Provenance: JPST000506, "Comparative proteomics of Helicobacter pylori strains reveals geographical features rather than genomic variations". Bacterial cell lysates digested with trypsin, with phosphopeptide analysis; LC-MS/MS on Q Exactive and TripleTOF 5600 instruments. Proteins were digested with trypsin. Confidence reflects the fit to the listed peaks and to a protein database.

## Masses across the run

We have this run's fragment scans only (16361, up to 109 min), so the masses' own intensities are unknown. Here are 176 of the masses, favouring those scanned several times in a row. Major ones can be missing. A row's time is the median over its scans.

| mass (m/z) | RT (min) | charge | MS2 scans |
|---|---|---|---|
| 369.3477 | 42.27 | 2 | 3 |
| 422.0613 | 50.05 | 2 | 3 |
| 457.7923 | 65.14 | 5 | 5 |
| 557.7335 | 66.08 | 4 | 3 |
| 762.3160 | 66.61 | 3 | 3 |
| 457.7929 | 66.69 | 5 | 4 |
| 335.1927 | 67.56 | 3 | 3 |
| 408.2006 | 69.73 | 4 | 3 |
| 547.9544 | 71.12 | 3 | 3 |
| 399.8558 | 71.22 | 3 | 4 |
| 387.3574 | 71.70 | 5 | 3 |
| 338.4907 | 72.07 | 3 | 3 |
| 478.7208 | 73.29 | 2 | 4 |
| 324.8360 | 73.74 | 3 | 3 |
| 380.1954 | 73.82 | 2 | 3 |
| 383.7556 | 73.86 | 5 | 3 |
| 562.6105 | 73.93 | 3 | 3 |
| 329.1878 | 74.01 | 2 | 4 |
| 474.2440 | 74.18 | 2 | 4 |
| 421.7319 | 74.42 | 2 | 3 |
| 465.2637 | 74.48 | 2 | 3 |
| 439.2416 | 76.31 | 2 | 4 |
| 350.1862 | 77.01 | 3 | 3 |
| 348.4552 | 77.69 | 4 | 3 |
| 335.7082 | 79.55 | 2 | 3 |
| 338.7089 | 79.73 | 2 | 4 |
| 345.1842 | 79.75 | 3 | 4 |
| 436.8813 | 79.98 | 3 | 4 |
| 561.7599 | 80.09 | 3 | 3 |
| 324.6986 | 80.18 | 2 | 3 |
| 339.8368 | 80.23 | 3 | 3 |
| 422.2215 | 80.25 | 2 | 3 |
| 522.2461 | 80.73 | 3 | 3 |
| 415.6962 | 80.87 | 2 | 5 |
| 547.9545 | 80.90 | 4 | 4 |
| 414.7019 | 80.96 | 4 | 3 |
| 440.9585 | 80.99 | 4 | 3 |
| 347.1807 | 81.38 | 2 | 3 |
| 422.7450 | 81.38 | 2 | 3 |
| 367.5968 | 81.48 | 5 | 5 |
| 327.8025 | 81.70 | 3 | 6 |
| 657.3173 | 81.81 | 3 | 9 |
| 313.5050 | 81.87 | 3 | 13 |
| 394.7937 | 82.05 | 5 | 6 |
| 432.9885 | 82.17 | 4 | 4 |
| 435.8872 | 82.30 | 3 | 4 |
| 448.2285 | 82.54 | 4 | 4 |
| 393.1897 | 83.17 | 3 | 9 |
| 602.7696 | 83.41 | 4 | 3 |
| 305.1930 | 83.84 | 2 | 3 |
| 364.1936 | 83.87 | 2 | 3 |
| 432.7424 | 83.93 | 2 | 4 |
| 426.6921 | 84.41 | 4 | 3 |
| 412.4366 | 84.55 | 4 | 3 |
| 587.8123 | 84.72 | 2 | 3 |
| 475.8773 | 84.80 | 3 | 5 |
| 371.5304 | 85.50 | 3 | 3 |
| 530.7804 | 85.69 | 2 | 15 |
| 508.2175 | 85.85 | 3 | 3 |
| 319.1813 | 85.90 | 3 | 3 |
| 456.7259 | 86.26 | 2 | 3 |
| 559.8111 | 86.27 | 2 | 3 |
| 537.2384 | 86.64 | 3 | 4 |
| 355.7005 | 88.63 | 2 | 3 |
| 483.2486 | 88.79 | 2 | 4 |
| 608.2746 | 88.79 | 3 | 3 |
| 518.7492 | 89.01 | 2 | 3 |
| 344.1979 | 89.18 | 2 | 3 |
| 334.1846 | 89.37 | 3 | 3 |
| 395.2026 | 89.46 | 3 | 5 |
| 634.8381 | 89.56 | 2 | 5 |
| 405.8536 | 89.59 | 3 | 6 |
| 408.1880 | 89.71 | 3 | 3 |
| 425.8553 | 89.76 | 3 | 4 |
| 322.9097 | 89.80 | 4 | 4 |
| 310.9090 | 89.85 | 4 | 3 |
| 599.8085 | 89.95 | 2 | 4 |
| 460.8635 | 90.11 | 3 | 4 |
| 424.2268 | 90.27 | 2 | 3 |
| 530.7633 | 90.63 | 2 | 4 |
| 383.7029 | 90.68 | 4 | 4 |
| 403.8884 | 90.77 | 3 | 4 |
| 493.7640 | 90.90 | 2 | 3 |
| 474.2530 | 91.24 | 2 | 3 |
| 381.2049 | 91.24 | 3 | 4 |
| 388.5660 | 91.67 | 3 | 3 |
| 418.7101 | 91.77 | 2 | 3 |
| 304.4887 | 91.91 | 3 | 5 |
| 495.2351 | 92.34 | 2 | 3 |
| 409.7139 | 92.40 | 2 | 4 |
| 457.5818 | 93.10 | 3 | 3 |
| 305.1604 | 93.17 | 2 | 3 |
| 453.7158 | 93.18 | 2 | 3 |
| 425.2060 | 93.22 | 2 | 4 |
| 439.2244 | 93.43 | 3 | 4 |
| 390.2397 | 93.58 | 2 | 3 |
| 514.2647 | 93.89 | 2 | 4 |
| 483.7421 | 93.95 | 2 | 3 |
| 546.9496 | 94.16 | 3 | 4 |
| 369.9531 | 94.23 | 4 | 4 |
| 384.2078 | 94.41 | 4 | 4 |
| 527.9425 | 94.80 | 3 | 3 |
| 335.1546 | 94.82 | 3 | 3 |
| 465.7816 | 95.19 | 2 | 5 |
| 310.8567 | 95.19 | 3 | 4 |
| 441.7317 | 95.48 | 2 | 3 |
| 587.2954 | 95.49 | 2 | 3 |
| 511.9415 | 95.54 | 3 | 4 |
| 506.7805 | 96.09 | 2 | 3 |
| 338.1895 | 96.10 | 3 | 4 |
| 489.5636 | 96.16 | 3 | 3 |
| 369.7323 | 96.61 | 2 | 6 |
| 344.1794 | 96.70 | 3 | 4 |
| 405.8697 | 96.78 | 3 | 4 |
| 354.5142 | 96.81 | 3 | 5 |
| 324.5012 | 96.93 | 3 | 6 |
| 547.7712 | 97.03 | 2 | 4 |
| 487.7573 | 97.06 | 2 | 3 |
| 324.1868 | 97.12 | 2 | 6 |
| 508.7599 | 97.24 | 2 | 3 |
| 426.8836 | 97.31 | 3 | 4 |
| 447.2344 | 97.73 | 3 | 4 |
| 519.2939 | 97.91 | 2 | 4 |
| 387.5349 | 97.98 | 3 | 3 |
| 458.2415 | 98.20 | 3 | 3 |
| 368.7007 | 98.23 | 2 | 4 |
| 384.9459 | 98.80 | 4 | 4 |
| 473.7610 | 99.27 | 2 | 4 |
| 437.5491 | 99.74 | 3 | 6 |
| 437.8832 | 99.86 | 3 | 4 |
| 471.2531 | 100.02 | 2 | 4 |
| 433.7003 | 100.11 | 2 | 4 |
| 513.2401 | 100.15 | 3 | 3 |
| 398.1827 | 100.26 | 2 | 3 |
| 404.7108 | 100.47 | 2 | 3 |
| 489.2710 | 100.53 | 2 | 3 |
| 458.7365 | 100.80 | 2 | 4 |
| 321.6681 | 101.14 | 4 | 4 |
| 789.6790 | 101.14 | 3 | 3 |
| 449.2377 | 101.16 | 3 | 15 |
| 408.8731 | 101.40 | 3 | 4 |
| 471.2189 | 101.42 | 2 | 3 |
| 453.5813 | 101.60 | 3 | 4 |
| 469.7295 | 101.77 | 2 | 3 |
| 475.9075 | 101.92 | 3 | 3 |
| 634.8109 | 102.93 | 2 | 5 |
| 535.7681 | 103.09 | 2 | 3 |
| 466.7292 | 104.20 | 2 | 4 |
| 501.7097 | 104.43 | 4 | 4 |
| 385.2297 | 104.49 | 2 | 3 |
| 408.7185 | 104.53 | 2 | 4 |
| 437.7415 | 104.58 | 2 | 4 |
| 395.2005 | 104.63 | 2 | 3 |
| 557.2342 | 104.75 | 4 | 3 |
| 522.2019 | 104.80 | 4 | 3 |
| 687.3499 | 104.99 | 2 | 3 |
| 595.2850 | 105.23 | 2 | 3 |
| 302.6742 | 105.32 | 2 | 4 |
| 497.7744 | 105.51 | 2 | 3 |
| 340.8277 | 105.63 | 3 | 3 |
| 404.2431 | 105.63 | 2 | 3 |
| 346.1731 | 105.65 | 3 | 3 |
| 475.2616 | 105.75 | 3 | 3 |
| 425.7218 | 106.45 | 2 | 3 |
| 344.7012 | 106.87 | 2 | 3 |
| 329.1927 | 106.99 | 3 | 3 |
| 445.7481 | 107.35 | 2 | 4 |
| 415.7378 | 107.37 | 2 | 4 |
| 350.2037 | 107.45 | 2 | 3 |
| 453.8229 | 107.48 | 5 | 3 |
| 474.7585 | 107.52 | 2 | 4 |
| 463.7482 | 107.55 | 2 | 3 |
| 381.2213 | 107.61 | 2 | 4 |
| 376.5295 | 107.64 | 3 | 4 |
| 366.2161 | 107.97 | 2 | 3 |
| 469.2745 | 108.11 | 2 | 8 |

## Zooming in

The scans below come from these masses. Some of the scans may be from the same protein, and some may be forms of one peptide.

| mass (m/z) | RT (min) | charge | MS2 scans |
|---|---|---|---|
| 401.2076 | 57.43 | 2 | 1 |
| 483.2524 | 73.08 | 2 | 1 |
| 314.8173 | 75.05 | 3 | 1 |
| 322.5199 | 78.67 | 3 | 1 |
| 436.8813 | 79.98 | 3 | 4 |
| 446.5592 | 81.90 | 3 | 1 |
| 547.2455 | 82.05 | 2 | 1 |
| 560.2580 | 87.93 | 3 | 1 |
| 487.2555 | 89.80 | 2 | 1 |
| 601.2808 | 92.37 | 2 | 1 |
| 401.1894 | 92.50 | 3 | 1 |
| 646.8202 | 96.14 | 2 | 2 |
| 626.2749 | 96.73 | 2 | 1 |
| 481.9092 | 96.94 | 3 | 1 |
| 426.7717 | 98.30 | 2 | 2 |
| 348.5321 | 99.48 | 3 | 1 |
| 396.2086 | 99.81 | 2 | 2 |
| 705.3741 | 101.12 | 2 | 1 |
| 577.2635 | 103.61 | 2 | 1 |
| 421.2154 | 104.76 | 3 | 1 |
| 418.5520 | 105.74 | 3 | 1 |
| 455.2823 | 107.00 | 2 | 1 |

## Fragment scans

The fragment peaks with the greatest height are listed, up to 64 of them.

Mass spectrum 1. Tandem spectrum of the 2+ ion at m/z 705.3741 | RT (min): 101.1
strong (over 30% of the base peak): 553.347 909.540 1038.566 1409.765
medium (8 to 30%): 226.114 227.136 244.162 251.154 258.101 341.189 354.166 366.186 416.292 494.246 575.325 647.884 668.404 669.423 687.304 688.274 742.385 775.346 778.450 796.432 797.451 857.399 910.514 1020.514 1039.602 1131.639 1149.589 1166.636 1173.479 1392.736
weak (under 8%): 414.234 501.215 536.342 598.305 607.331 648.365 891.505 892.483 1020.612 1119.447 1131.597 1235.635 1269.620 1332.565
Ions assigned: [(416.29, "y3"), (553.35, "y4"), (796.43, "y6"), (909.54, "y7"), (1038.57, "y8"), (1166.64, "y9"), (742.39, "b6"), (857.40, "b7"), (1235.64, "b10"), (891.51, "y7-H2O"), (892.48, "y7-NH3"), (1149.59, "y9-NH3")]
Sequence: DKQEIQDHLKR - 0.99
Source protein: tRNA uridine 5-carboxymethylaminomethyl modification enzyme MnmG (mnmG, A0A7K1NYV0)

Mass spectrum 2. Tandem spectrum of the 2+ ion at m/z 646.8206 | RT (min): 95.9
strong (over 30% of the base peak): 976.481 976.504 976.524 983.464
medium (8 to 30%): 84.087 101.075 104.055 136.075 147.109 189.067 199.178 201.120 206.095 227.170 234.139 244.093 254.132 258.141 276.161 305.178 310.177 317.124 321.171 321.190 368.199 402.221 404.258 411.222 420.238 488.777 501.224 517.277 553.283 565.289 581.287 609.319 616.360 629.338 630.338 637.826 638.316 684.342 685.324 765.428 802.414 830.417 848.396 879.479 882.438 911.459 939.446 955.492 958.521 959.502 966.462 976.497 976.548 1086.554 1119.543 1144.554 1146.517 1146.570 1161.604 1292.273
Ions assigned: [(310.18, "y2"), (411.22, "y3"), (609.32, "y5"), (765.43, "y6"), (879.48, "y7"), (976.52, "y8"), (1161.60, "y10"), (189.07, "b2"), (317.12, "b3"), (882.44, "b8"), (983.46, "b9"), (1146.52, "b10"), (958.52, "y8-H2O"), (959.50, "y8-NH3"), (1086.55, "y9-H2O"), (1144.55, "y10-NH3"), (966.46, "b9-NH3"), (637.83, "precursor-H2O(2+)"), (638.32, "precursor-NH3(2+)"), (104.06, "imm(M)"), (136.08, "imm(Y)")]
Sequence: MGQPNRPTTYK - 0.99
Source protein: Pyridine nucleotide-disulfide oxidoreductase (B0X41_06280, A0AB36KC76)

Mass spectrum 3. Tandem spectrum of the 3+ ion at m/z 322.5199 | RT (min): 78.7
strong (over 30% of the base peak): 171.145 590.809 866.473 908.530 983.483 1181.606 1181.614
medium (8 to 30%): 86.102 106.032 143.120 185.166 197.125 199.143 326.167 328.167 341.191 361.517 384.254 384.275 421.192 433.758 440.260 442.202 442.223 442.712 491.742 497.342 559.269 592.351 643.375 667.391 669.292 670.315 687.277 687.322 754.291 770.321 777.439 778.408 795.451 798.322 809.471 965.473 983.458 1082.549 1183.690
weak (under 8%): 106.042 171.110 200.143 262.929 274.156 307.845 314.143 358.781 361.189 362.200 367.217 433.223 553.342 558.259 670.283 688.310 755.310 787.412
Ions assigned: [(341.19, "y2"), (440.26, "y3"), (553.34, "y4"), (667.39, "y5"), (795.45, "y6"), (866.47, "y7"), (171.11, "b2"), (778.41, "y6-NH3"), (143.12, "a2")]
Sequence: VAQNIVH(+57.02)K - 0.20; alternatively VAQNIVHK(+57.02) - 0.20
Source protein: Tumor necrosis factor alpha-inducing protein (BIZ48_02855, A0A024C515), if the peptide is right

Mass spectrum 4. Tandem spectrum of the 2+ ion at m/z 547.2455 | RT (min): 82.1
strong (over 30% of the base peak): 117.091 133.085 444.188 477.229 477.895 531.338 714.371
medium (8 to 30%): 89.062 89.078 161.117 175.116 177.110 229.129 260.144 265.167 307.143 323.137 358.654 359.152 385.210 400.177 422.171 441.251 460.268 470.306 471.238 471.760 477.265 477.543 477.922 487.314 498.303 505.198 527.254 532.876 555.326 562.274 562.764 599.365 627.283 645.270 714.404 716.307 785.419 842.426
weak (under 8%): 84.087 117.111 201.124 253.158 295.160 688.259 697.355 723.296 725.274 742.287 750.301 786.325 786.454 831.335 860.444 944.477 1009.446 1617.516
Ions assigned: nothing assigned
Sequence: no reliable match

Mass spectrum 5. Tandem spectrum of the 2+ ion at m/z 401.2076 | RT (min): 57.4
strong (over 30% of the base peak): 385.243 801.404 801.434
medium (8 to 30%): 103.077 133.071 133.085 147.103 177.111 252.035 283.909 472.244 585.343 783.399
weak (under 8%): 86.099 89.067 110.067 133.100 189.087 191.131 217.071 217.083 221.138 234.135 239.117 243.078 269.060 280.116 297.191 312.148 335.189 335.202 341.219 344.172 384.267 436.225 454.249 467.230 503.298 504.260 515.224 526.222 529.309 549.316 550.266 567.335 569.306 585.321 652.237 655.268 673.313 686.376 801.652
Ions assigned: [(335.19, "y3"), (472.24, "y4"), (585.34, "y5"), (686.38, "y6"), (217.08, "b2"), (467.23, "b4"), (454.25, "y4-H2O"), (567.34, "y5-H2O"), (550.27, "b5-H2O"), (189.09, "a2"), (801.40, "precursor"), (86.10, "imm(L/I)")]
Sequence: DTIHTSK - 0.40
Source protein: Nucleoid-associated protein HP_0035 (HP_0035, O24876) (or a close relative), if the peptide is right

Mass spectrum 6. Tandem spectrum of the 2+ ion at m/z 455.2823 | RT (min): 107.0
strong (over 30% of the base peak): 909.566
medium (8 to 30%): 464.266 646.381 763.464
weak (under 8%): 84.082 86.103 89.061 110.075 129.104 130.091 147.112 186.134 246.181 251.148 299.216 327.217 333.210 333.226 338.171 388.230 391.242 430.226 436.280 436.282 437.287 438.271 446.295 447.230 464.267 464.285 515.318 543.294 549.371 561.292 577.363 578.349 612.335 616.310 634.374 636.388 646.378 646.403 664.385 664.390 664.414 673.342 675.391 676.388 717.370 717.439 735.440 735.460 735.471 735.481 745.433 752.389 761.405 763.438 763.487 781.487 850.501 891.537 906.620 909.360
Ions assigned: [(147.11, "y1"), (246.18, "y2"), (333.21, "y3"), (446.30, "y4"), (327.22, "b2"), (464.27, "b3"), (577.36, "b4"), (664.39, "b5"), (763.46, "b6"), (129.10, "y1-H2O"), (646.38, "b5-H2O"), (745.43, "b6-H2O"), (186.13, "a1"), (299.22, "a2"), (436.28, "a3"), (735.46, "a6"), (909.57, "precursor")]
Sequence: (+57.02)-RLHLSVK - 0.35; alternatively RLH(+57.02)LSVK - 0.05
Source protein: Nucleoside diphosphate kinase (ndk, P56075), if the peptide is right

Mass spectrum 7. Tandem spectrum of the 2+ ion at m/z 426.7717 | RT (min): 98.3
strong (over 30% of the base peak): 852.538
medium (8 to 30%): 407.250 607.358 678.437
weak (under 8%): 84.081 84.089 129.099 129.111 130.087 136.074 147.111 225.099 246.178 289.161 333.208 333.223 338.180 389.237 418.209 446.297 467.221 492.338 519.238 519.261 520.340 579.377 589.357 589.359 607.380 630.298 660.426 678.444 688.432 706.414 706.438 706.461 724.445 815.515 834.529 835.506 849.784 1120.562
Ions assigned: [(147.11, "y1"), (246.18, "y2"), (333.21, "y3"), (446.30, "y4"), (407.25, "b3"), (520.34, "b4"), (607.36, "b5"), (706.44, "b6"), (130.09, "y1-NH3"), (678.44, "y6-H2O"), (389.24, "b3-H2O"), (589.36, "b5-H2O"), (688.43, "b6-H2O"), (129.11, "a1"), (492.34, "a4"), (852.54, "precursor"), (338.18, "HLS internal"), (84.08, "imm(K-NH3)")]
Sequence: RLHLSVK - 0.95
Source protein: Nucleoside diphosphate kinase (ndk, P56075)

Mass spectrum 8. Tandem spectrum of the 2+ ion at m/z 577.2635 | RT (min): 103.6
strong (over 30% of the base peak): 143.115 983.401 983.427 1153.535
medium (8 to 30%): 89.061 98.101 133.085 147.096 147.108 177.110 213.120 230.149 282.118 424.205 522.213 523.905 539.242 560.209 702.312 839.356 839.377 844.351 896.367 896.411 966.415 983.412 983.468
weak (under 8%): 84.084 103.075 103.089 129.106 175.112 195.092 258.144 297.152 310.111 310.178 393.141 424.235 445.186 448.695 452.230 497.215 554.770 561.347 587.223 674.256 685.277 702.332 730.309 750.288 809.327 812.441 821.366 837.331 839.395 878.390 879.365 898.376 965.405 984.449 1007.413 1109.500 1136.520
Ions assigned: [(310.18, "y2"), (539.24, "y4"), (702.31, "y5"), (839.38, "y6"), (448.70, "y7(2+)"), (983.43, "y8"), (258.14, "b2"), (452.23, "b4"), (730.31, "b6"), (844.35, "b7"), (1007.41, "b8"), (522.21, "y4-NH3"), (685.28, "y5-NH3"), (821.37, "y6-H2O"), (878.39, "y7-H2O"), (879.37, "y7-NH3"), (965.41, "y8-H2O"), (297.15, "b3-H2O"), (230.15, "a2"), (282.12, "SGH internal"), (393.14, "YDN internal")]
Sequence: (+57.02)-ISGHYDNYK - 0.85
Source protein: Threonine--tRNA ligase (thrS, P56071)

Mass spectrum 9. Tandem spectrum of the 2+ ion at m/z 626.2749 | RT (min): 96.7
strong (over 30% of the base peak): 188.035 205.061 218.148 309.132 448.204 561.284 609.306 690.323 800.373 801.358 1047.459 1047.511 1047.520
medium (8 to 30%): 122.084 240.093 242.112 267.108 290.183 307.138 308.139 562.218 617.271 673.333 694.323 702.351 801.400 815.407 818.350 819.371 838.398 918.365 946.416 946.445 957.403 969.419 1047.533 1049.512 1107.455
Ions assigned: [(218.15, "y2"), (448.20, "y4"), (561.28, "y5"), (690.32, "y6"), (946.45, "y8"), (1047.51, "y9"), (205.06, "b2"), (562.22, "b5"), (800.37, "y7-H2O"), (801.36, "y7-NH3"), (242.11, "b3-CH4SO"), (617.27, "precursor-H2O(2+)")]
Sequence: GM(+15.99)TQQELDDAK - 0.99
Source protein: Non-peptidase homolog YmxG (ymxG, O25371)

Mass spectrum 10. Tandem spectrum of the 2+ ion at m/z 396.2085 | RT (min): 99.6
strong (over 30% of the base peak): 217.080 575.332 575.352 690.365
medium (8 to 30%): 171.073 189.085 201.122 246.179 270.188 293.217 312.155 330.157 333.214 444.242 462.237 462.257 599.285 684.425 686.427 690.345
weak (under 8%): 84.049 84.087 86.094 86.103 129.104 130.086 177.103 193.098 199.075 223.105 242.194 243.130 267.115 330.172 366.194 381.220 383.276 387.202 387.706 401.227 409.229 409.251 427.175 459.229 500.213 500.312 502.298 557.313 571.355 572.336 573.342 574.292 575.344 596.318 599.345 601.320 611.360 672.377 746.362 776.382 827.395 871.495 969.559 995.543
Ions assigned: [(246.18, "y2"), (333.21, "y3"), (462.26, "y4"), (575.34, "y5"), (690.37, "y6"), (217.08, "b2"), (330.17, "b3"), (129.10, "y1-H2O"), (130.09, "y1-NH3"), (444.24, "y4-H2O"), (199.08, "b2-H2O"), (312.16, "b3-H2O"), (189.09, "a2"), (387.20, "precursor-H2O(2+)"), (86.09, "imm(L/I)")]
Sequence: TDIESVK - 0.75
Source protein: Pyridine nucleotide-disulfide oxidoreductase (B0X41_06280, A0AB36KC76), if the peptide is right

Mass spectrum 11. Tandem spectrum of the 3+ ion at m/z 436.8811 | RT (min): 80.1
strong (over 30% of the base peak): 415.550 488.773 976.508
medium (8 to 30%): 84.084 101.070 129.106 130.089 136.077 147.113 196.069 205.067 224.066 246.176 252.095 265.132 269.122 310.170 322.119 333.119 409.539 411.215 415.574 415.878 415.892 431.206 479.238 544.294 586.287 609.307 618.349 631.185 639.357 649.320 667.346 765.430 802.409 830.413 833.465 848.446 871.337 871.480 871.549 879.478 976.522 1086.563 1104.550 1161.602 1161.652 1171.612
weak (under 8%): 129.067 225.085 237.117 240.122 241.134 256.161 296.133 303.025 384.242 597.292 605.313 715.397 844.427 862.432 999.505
Relative to scan 2, the neutral mass is about 15.99 Da heavier. The peaks in common include scan 2's y2, y6, y7, y8 and y10. Shifted by that mass: that scan's b2 to 205.07, b3 to 333.12.
Ions assigned: [(147.11, "y1"), (310.17, "y2"), (765.43, "y6"), (879.48, "y7"), (976.52, "y8"), (488.77, "y8(2+)"), (1161.60, "y10"), (205.07, "b2"), (333.12, "b3"), (862.43, "y7-NH3"), (1086.56, "y9-H2O"), (269.12, "b3-CH4SO"), (415.55, "precursor-CH4SO(3+)"), (431.21, "precursor-NH3(3+)"), (101.07, "imm(Q)"), (136.08, "imm(Y)")]
Sequence: M(+15.99)GQPNRPTTYK - 0.99
Source protein: Pyridine nucleotide-disulfide oxidoreductase (B0X41_06280, A0AB36KC76)

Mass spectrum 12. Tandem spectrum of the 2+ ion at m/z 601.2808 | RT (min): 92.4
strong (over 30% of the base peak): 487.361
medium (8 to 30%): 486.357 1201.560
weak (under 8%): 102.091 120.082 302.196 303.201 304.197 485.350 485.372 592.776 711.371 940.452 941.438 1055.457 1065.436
Ions assigned: [(711.37, "y6"), (940.45, "y8"), (1055.46, "b9"), (592.78, "precursor-NH3(2+)"), (1201.56, "precursor"), (120.08, "imm(F)")]
Sequence: FNDNHQEGLK - 0.90
Source protein: tRNA pseudouridine synthase D (truD, P55985)

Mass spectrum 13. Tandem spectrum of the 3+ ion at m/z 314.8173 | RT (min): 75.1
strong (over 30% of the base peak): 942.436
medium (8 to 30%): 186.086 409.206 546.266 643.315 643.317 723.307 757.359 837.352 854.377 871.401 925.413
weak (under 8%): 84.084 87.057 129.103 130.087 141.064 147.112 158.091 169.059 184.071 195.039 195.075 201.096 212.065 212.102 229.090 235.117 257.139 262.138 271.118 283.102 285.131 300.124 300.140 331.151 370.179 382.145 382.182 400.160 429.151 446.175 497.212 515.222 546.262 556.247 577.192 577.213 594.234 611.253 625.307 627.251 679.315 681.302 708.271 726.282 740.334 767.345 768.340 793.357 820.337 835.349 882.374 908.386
Ions assigned: [(147.11, "y1"), (262.14, "y2"), (409.21, "y3"), (546.27, "y4"), (643.32, "y5"), (757.36, "y6"), (871.40, "y7"), (186.09, "b2"), (681.30, "b6"), (129.10, "y1-H2O"), (130.09, "y1-NH3"), (625.31, "y5-H2O"), (740.33, "y6-NH3"), (370.18, "y6-H2O(2+)"), (854.38, "y7-NH3"), (169.06, "b2-NH3"), (283.10, "b3-NH3"), (158.09, "a2"), (942.44, "precursor"), (382.18, "PHF internal"), (400.16, "HFD internal"), (497.21, "PHFD internal")]
Sequence: ANNPHFDK - 0.99
Source protein: DUF465 domain-containing protein (AA973_05620, A0A024C2Q9)

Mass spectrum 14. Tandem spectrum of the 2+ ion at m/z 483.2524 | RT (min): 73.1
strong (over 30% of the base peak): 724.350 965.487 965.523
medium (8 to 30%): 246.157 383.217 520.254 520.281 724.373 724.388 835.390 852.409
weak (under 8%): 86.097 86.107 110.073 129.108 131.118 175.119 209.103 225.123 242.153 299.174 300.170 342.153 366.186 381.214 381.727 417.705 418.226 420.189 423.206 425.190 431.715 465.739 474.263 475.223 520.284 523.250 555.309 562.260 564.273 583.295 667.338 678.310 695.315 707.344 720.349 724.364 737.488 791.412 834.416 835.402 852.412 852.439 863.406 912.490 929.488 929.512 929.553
Ions assigned: [(175.12, "y1"), (246.16, "y2"), (383.22, "y3"), (520.28, "y4"), (667.34, "y5"), (724.36, "y6"), (852.41, "y7"), (242.15, "b2"), (299.17, "b3"), (583.30, "b5"), (720.35, "b6"), (366.19, "y3-NH3"), (707.34, "y6-NH3"), (835.40, "y7-NH3"), (225.12, "b2-NH3"), (86.10, "imm(L/I)"), (110.07, "imm(H)")]
Sequence: IQGFHHAR - 0.99
Source protein: Glycosyltransferase family 4 protein (RGC53_03730, A0AAW8XEY9)

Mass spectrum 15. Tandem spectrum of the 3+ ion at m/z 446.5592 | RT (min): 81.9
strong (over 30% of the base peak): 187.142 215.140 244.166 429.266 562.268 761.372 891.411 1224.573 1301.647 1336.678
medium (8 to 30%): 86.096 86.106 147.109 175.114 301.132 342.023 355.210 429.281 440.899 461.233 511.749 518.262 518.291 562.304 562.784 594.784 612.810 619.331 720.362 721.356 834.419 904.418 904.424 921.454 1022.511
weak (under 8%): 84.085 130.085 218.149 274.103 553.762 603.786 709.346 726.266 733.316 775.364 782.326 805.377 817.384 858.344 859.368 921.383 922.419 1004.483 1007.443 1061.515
Ions assigned: [(218.15, "y2"), (355.21, "y3"), (619.33, "y5"), (720.36, "y6"), (834.42, "y7"), (921.45, "y8"), (461.23, "y8(2+)"), (511.75, "y9(2+)"), (562.27, "y10(2+)"), (1224.57, "y11"), (215.14, "b2"), (130.09, "y1-NH3"), (817.38, "y7-NH3"), (904.42, "y8-NH3"), (1004.48, "y9-H2O"), (553.76, "y10-NH3(2+)"), (603.79, "y11-H2O(2+)"), (187.14, "a2"), (86.10, "imm(L/I)")]
Sequence: ITTTSNTTYHAK - 0.99
Source protein: Pyridine nucleotide-disulfide oxidoreductase (B0X41_06280, A0AB36KC76)

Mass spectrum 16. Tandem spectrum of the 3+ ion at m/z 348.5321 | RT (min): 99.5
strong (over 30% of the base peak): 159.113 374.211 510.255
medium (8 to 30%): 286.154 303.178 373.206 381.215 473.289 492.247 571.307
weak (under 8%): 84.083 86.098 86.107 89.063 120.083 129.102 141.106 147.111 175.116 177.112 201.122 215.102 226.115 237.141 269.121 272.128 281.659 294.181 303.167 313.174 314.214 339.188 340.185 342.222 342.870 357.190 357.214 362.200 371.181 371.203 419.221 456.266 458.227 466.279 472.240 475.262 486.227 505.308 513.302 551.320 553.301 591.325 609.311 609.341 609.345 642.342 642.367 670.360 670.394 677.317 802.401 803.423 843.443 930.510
Ions assigned: [(175.12, "y1"), (303.18, "y2"), (374.21, "y3"), (473.29, "y4"), (237.14, "y4(2+)"), (802.40, "y7"), (930.51, "y8"), (357.21, "b3"), (571.31, "b5"), (286.15, "b5(2+)"), (357.19, "y3-NH3"), (670.36, "y6-NH3"), (340.19, "b3-NH3"), (553.30, "b5-H2O"), (362.20, "b7-H2O(2+)"), (86.10, "imm(L/I)")]
Sequence: IKDVDVAQR - 0.99
Source protein: Flagellar motor switch protein FliG (fliG, A0A7K1NYP5)

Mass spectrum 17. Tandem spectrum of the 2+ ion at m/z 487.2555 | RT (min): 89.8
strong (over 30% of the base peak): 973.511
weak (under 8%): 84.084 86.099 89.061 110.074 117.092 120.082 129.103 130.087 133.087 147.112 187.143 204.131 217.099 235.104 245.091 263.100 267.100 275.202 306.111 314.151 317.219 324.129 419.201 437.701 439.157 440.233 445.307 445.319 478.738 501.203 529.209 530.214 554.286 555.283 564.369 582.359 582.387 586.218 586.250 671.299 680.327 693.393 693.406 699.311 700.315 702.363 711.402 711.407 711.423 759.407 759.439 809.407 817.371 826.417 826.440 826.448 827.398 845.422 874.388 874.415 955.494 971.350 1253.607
Ions assigned: [(147.11, "y1"), (275.20, "y2"), (445.32, "y4"), (582.36, "y5"), (711.41, "y6"), (826.44, "y7"), (263.10, "b2"), (529.21, "b4"), (586.22, "b5"), (699.31, "b6"), (827.40, "b7"), (129.10, "y1-H2O"), (130.09, "y1-NH3"), (693.41, "y6-H2O"), (245.09, "b2-H2O"), (809.41, "b7-H2O"), (235.10, "a2"), (501.20, "a4"), (478.74, "precursor-NH3(2+)"), (324.13, "EHG internal"), (439.16, "DEHG internal"), (86.10, "imm(L/I)"), (110.07, "imm(H)"), (120.08, "imm(F)")]
Sequence: FDEHGLKK - 0.99
Source protein: Ribonuclease J (rnj, P56185)

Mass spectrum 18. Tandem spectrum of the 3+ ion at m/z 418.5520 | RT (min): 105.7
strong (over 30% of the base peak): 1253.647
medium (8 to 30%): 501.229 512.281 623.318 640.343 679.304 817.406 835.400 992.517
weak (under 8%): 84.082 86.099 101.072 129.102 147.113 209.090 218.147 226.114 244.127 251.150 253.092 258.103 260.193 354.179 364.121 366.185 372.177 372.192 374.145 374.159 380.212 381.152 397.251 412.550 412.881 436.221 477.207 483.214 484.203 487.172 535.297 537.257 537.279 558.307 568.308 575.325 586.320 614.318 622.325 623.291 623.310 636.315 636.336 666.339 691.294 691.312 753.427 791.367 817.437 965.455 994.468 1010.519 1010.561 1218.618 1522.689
Relative to scan 1, the neutral mass is about 156.10 Da lighter. Moved by the same mass: that scan's y3 to 260.19 (y2 here), y4 to 397.25 (y3 here), y6 to 640.34 (y5 here), y7 to 753.43 (y6 here), y9 to 1010.52 (y8 here).
Ions assigned: [(147.11, "y1"), (260.19, "y2"), (397.25, "y3"), (512.28, "y4"), (640.34, "y5"), (753.43, "y6"), (1010.52, "y8"), (380.21, "y9(3+)"), (244.13, "b2"), (372.19, "b3"), (501.23, "b4"), (614.32, "b5"), (994.47, "b8"), (129.10, "y1-H2O"), (622.33, "y5-H2O"), (623.32, "y5-NH3"), (992.52, "y8-H2O"), (226.11, "b2-H2O"), (354.18, "b3-H2O"), (483.21, "b4-H2O"), (484.20, "b4-NH3"), (586.32, "a5"), (412.55, "precursor-H2O(3+)"), (412.88, "precursor-NH3(3+)"), (1253.65, "precursor"), (381.15, "QDH internal"), (84.08, "imm(K-NH3)"), (86.10, "imm(L/I)"), (101.07, "imm(Q)")]
Sequence: DKQEIQDHLK - 0.99
Source protein: tRNA uridine 5-carboxymethylaminomethyl modification enzyme MnmG (mnmG, A0A7K1NYV0)

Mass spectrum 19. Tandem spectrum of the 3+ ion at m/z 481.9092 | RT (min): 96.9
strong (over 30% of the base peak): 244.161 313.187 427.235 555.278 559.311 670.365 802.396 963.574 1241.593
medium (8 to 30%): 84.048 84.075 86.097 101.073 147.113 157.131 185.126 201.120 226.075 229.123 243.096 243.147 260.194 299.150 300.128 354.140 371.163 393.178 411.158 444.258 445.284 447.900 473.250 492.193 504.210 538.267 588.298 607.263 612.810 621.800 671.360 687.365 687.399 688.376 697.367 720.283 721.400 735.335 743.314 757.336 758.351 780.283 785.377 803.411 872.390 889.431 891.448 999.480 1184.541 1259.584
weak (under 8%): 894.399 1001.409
Ions assigned: [(147.11, "y1"), (260.19, "y2"), (445.28, "y4"), (559.31, "y5"), (687.37, "y6"), (802.40, "y7"), (889.43, "y8"), (1259.58, "y11"), (185.13, "b2"), (313.19, "b3"), (427.24, "b4"), (555.28, "b5"), (757.34, "b7"), (1184.54, "b11"), (785.38, "y7-NH3"), (872.39, "y8-NH3"), (999.48, "y9-H2O"), (1241.59, "y11-H2O"), (621.80, "y11-NH3(2+)"), (538.27, "b5-NH3"), (157.13, "a2"), (300.13, "NNA internal"), (371.16, "QNQ internal"), (86.10, "imm(L/I)")]
Sequence: ALQNQSDQNNAIK - 0.99
Source protein: SurA protein (B0X64_04930, A0A4Y4XKU2)

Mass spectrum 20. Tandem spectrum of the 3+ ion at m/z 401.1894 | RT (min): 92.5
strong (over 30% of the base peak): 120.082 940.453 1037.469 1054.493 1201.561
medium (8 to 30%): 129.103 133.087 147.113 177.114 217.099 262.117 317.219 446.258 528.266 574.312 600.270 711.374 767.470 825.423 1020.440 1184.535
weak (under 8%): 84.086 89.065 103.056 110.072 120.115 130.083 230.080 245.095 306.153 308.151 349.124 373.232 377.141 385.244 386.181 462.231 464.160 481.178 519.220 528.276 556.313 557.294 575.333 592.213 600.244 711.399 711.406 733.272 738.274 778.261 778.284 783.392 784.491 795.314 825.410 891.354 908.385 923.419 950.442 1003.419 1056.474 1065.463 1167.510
Ions assigned: [(147.11, "y1"), (317.22, "y3"), (446.26, "y4"), (574.31, "y5"), (711.37, "y6"), (825.42, "y7"), (940.45, "y8"), (1054.49, "y9"), (262.12, "b2"), (377.14, "b3"), (129.10, "y1-H2O"), (556.31, "y5-H2O"), (557.29, "y5-NH3"), (923.42, "y8-NH3"), (1037.47, "y9-NH3"), (245.10, "b2-NH3"), (519.22, "b9-H2O(2+)"), (1201.56, "precursor"), (481.18, "NDNH internal"), (110.07, "imm(H)"), (120.08, "imm(F)")]
Sequence: FNDNHQEGLK - 0.99
Source protein: tRNA pseudouridine synthase D (truD, P55985)

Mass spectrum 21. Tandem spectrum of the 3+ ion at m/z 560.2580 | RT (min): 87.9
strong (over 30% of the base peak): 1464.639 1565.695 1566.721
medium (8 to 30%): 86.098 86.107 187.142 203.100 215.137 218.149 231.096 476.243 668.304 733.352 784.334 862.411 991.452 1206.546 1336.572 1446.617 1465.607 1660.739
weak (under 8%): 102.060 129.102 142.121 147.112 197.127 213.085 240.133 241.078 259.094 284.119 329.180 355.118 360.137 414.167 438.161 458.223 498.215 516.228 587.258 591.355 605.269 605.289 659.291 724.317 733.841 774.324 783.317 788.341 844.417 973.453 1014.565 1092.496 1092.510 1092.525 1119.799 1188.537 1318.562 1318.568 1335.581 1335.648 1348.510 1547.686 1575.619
Ions assigned: [(147.11, "y1"), (218.15, "y2"), (476.24, "y4"), (605.27, "y5"), (862.41, "y7"), (991.45, "y8"), (1092.51, "y9"), (1206.55, "y10"), (1335.58, "y11"), (668.30, "y11(2+)"), (1464.64, "y12"), (1565.70, "y13"), (215.14, "b2"), (587.26, "b5"), (129.10, "y1-H2O"), (329.18, "y3-H2O"), (458.22, "y4-H2O"), (844.42, "y7-H2O"), (973.45, "y8-H2O"), (1188.54, "y10-H2O"), (1318.56, "y11-NH3"), (659.29, "y11-H2O(2+)"), (1446.62, "y12-H2O"), (724.32, "y12-NH3(2+)"), (1547.69, "y13-H2O"), (774.32, "y13-H2O(2+)"), (197.13, "b2-H2O"), (187.14, "a2"), (203.10, "TE-CO internal"), (213.09, "TE-H2O internal"), (231.10, "TE internal"), (360.14, "TEE internal"), (516.23, "EEKE internal"), (86.10, "imm(L/I)")]
Sequence: ITEENTEEKEEEAK - 0.99
Source protein: Campylobacter invasion antigen D C-terminal domain-containing protein (F7209_01195, A0ABD6HHN2)

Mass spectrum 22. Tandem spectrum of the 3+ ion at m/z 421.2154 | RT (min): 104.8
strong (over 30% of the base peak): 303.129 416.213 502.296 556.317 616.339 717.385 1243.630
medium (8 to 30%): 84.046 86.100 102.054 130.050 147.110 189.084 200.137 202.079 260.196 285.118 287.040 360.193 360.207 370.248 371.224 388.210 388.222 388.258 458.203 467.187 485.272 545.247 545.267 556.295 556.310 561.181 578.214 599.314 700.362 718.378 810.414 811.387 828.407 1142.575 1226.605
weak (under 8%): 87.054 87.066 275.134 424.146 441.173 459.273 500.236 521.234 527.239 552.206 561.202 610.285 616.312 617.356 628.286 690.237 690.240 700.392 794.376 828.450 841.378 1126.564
Ions assigned: [(147.11, "y1"), (260.20, "y2"), (388.26, "y3"), (502.30, "y4"), (616.34, "y5"), (717.39, "y6"), (189.08, "b2"), (303.13, "b3"), (416.21, "b4"), (545.25, "b5"), (371.22, "y3-NH3"), (485.27, "y4-NH3"), (599.31, "y5-NH3"), (700.36, "y6-NH3"), (828.41, "y7-H2O"), (1142.58, "y10-H2O"), (285.12, "b3-H2O"), (527.24, "b5-H2O"), (628.29, "b6-H2O"), (275.13, "a3"), (87.05, "imm(N)"), (102.05, "imm(E)")]
Sequence: TSNIETNNQIK - 0.99
Source protein: Protein of uncharacterized function (DUF874) (NCTC13338_00331, A0A377IQD7)

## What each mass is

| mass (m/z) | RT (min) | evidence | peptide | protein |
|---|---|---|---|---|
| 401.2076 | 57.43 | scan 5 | DTIHTSK (only a guess) | HP_0035 (or a close relative), if the peptide is right |
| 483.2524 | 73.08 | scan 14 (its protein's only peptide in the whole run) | IQGFHHAR | Glycosyltransferase family 4 protein (A0AAW8XEY9) (rests on one peptide) |
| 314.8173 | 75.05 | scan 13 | ANNPHFDK | DUF465 domain-containing protein (A0A024C2Q9) |
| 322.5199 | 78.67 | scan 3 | VAQNIVH(+57.02)K (only a guess) | Tumor necrosis factor alpha-inducing protein (A0A024C515), if the peptide is right |
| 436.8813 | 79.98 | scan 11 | M(+15.99)GQPNRPTTYK | Pyridine nucleotide-disulfide oxidoreductase (A0AB36KC76) |
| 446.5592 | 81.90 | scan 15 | ITTTSNTTYHAK | Pyridine nucleotide-disulfide oxidoreductase (A0AB36KC76) |
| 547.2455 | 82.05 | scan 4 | unassigned | - |
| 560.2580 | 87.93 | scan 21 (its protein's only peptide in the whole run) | ITEENTEEKEEEAK | Campylobacter invasion antigen D C-terminal domain-containing protein (A0ABD6HHN2) (rests on one peptide) |
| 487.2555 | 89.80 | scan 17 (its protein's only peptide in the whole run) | FDEHGLKK | rnj (rests on one peptide) |
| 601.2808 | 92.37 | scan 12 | FNDNHQEGLK | truD |
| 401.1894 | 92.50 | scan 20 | FNDNHQEGLK | truD |
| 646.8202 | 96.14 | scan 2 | MGQPNRPTTYK | Pyridine nucleotide-disulfide oxidoreductase (A0AB36KC76) |
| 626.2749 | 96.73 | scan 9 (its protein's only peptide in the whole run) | GM(+15.99)TQQELDDAK | ymxG (rests on one peptide) |
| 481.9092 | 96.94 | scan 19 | ALQNQSDQNNAIK | SurA protein (A0A4Y4XKU2) |
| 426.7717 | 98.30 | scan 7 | RLHLSVK | ndk |
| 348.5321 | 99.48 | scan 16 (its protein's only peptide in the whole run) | IKDVDVAQR | fliG (rests on one peptide) |
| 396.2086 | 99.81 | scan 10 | TDIESVK (uncertain) | Pyridine nucleotide-disulfide oxidoreductase (A0AB36KC76), if the peptide is right |
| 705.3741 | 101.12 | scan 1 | DKQEIQDHLKR | mnmG |
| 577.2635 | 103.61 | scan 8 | (+57.02)-ISGHYDNYK | thrS |
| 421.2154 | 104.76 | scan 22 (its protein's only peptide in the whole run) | TSNIETNNQIK | Protein of uncharacterized function (DUF874) (A0A377IQD7) (rests on one peptide) |
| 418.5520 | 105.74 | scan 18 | DKQEIQDHLK | mnmG |
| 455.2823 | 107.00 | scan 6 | (+57.02)-RLHLSVK (only a guess) | ndk, if the peptide is right |

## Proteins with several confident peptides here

- Scans 1 and 18: 2 peptides of tRNA uridine 5-carboxymethylaminomethyl modification enzyme MnmG (mnmG, A0A7K1NYV0). These scans cover residues 466-476 of its 621 residues.
- Scans 2, 11 and 15: 2 peptides of Pyridine nucleotide-disulfide oxidoreductase (B0X41_06280, A0AB36KC76). These scans cover residues 113-124 and 133-143 of its 324 residues. Scan 10 may belong here too.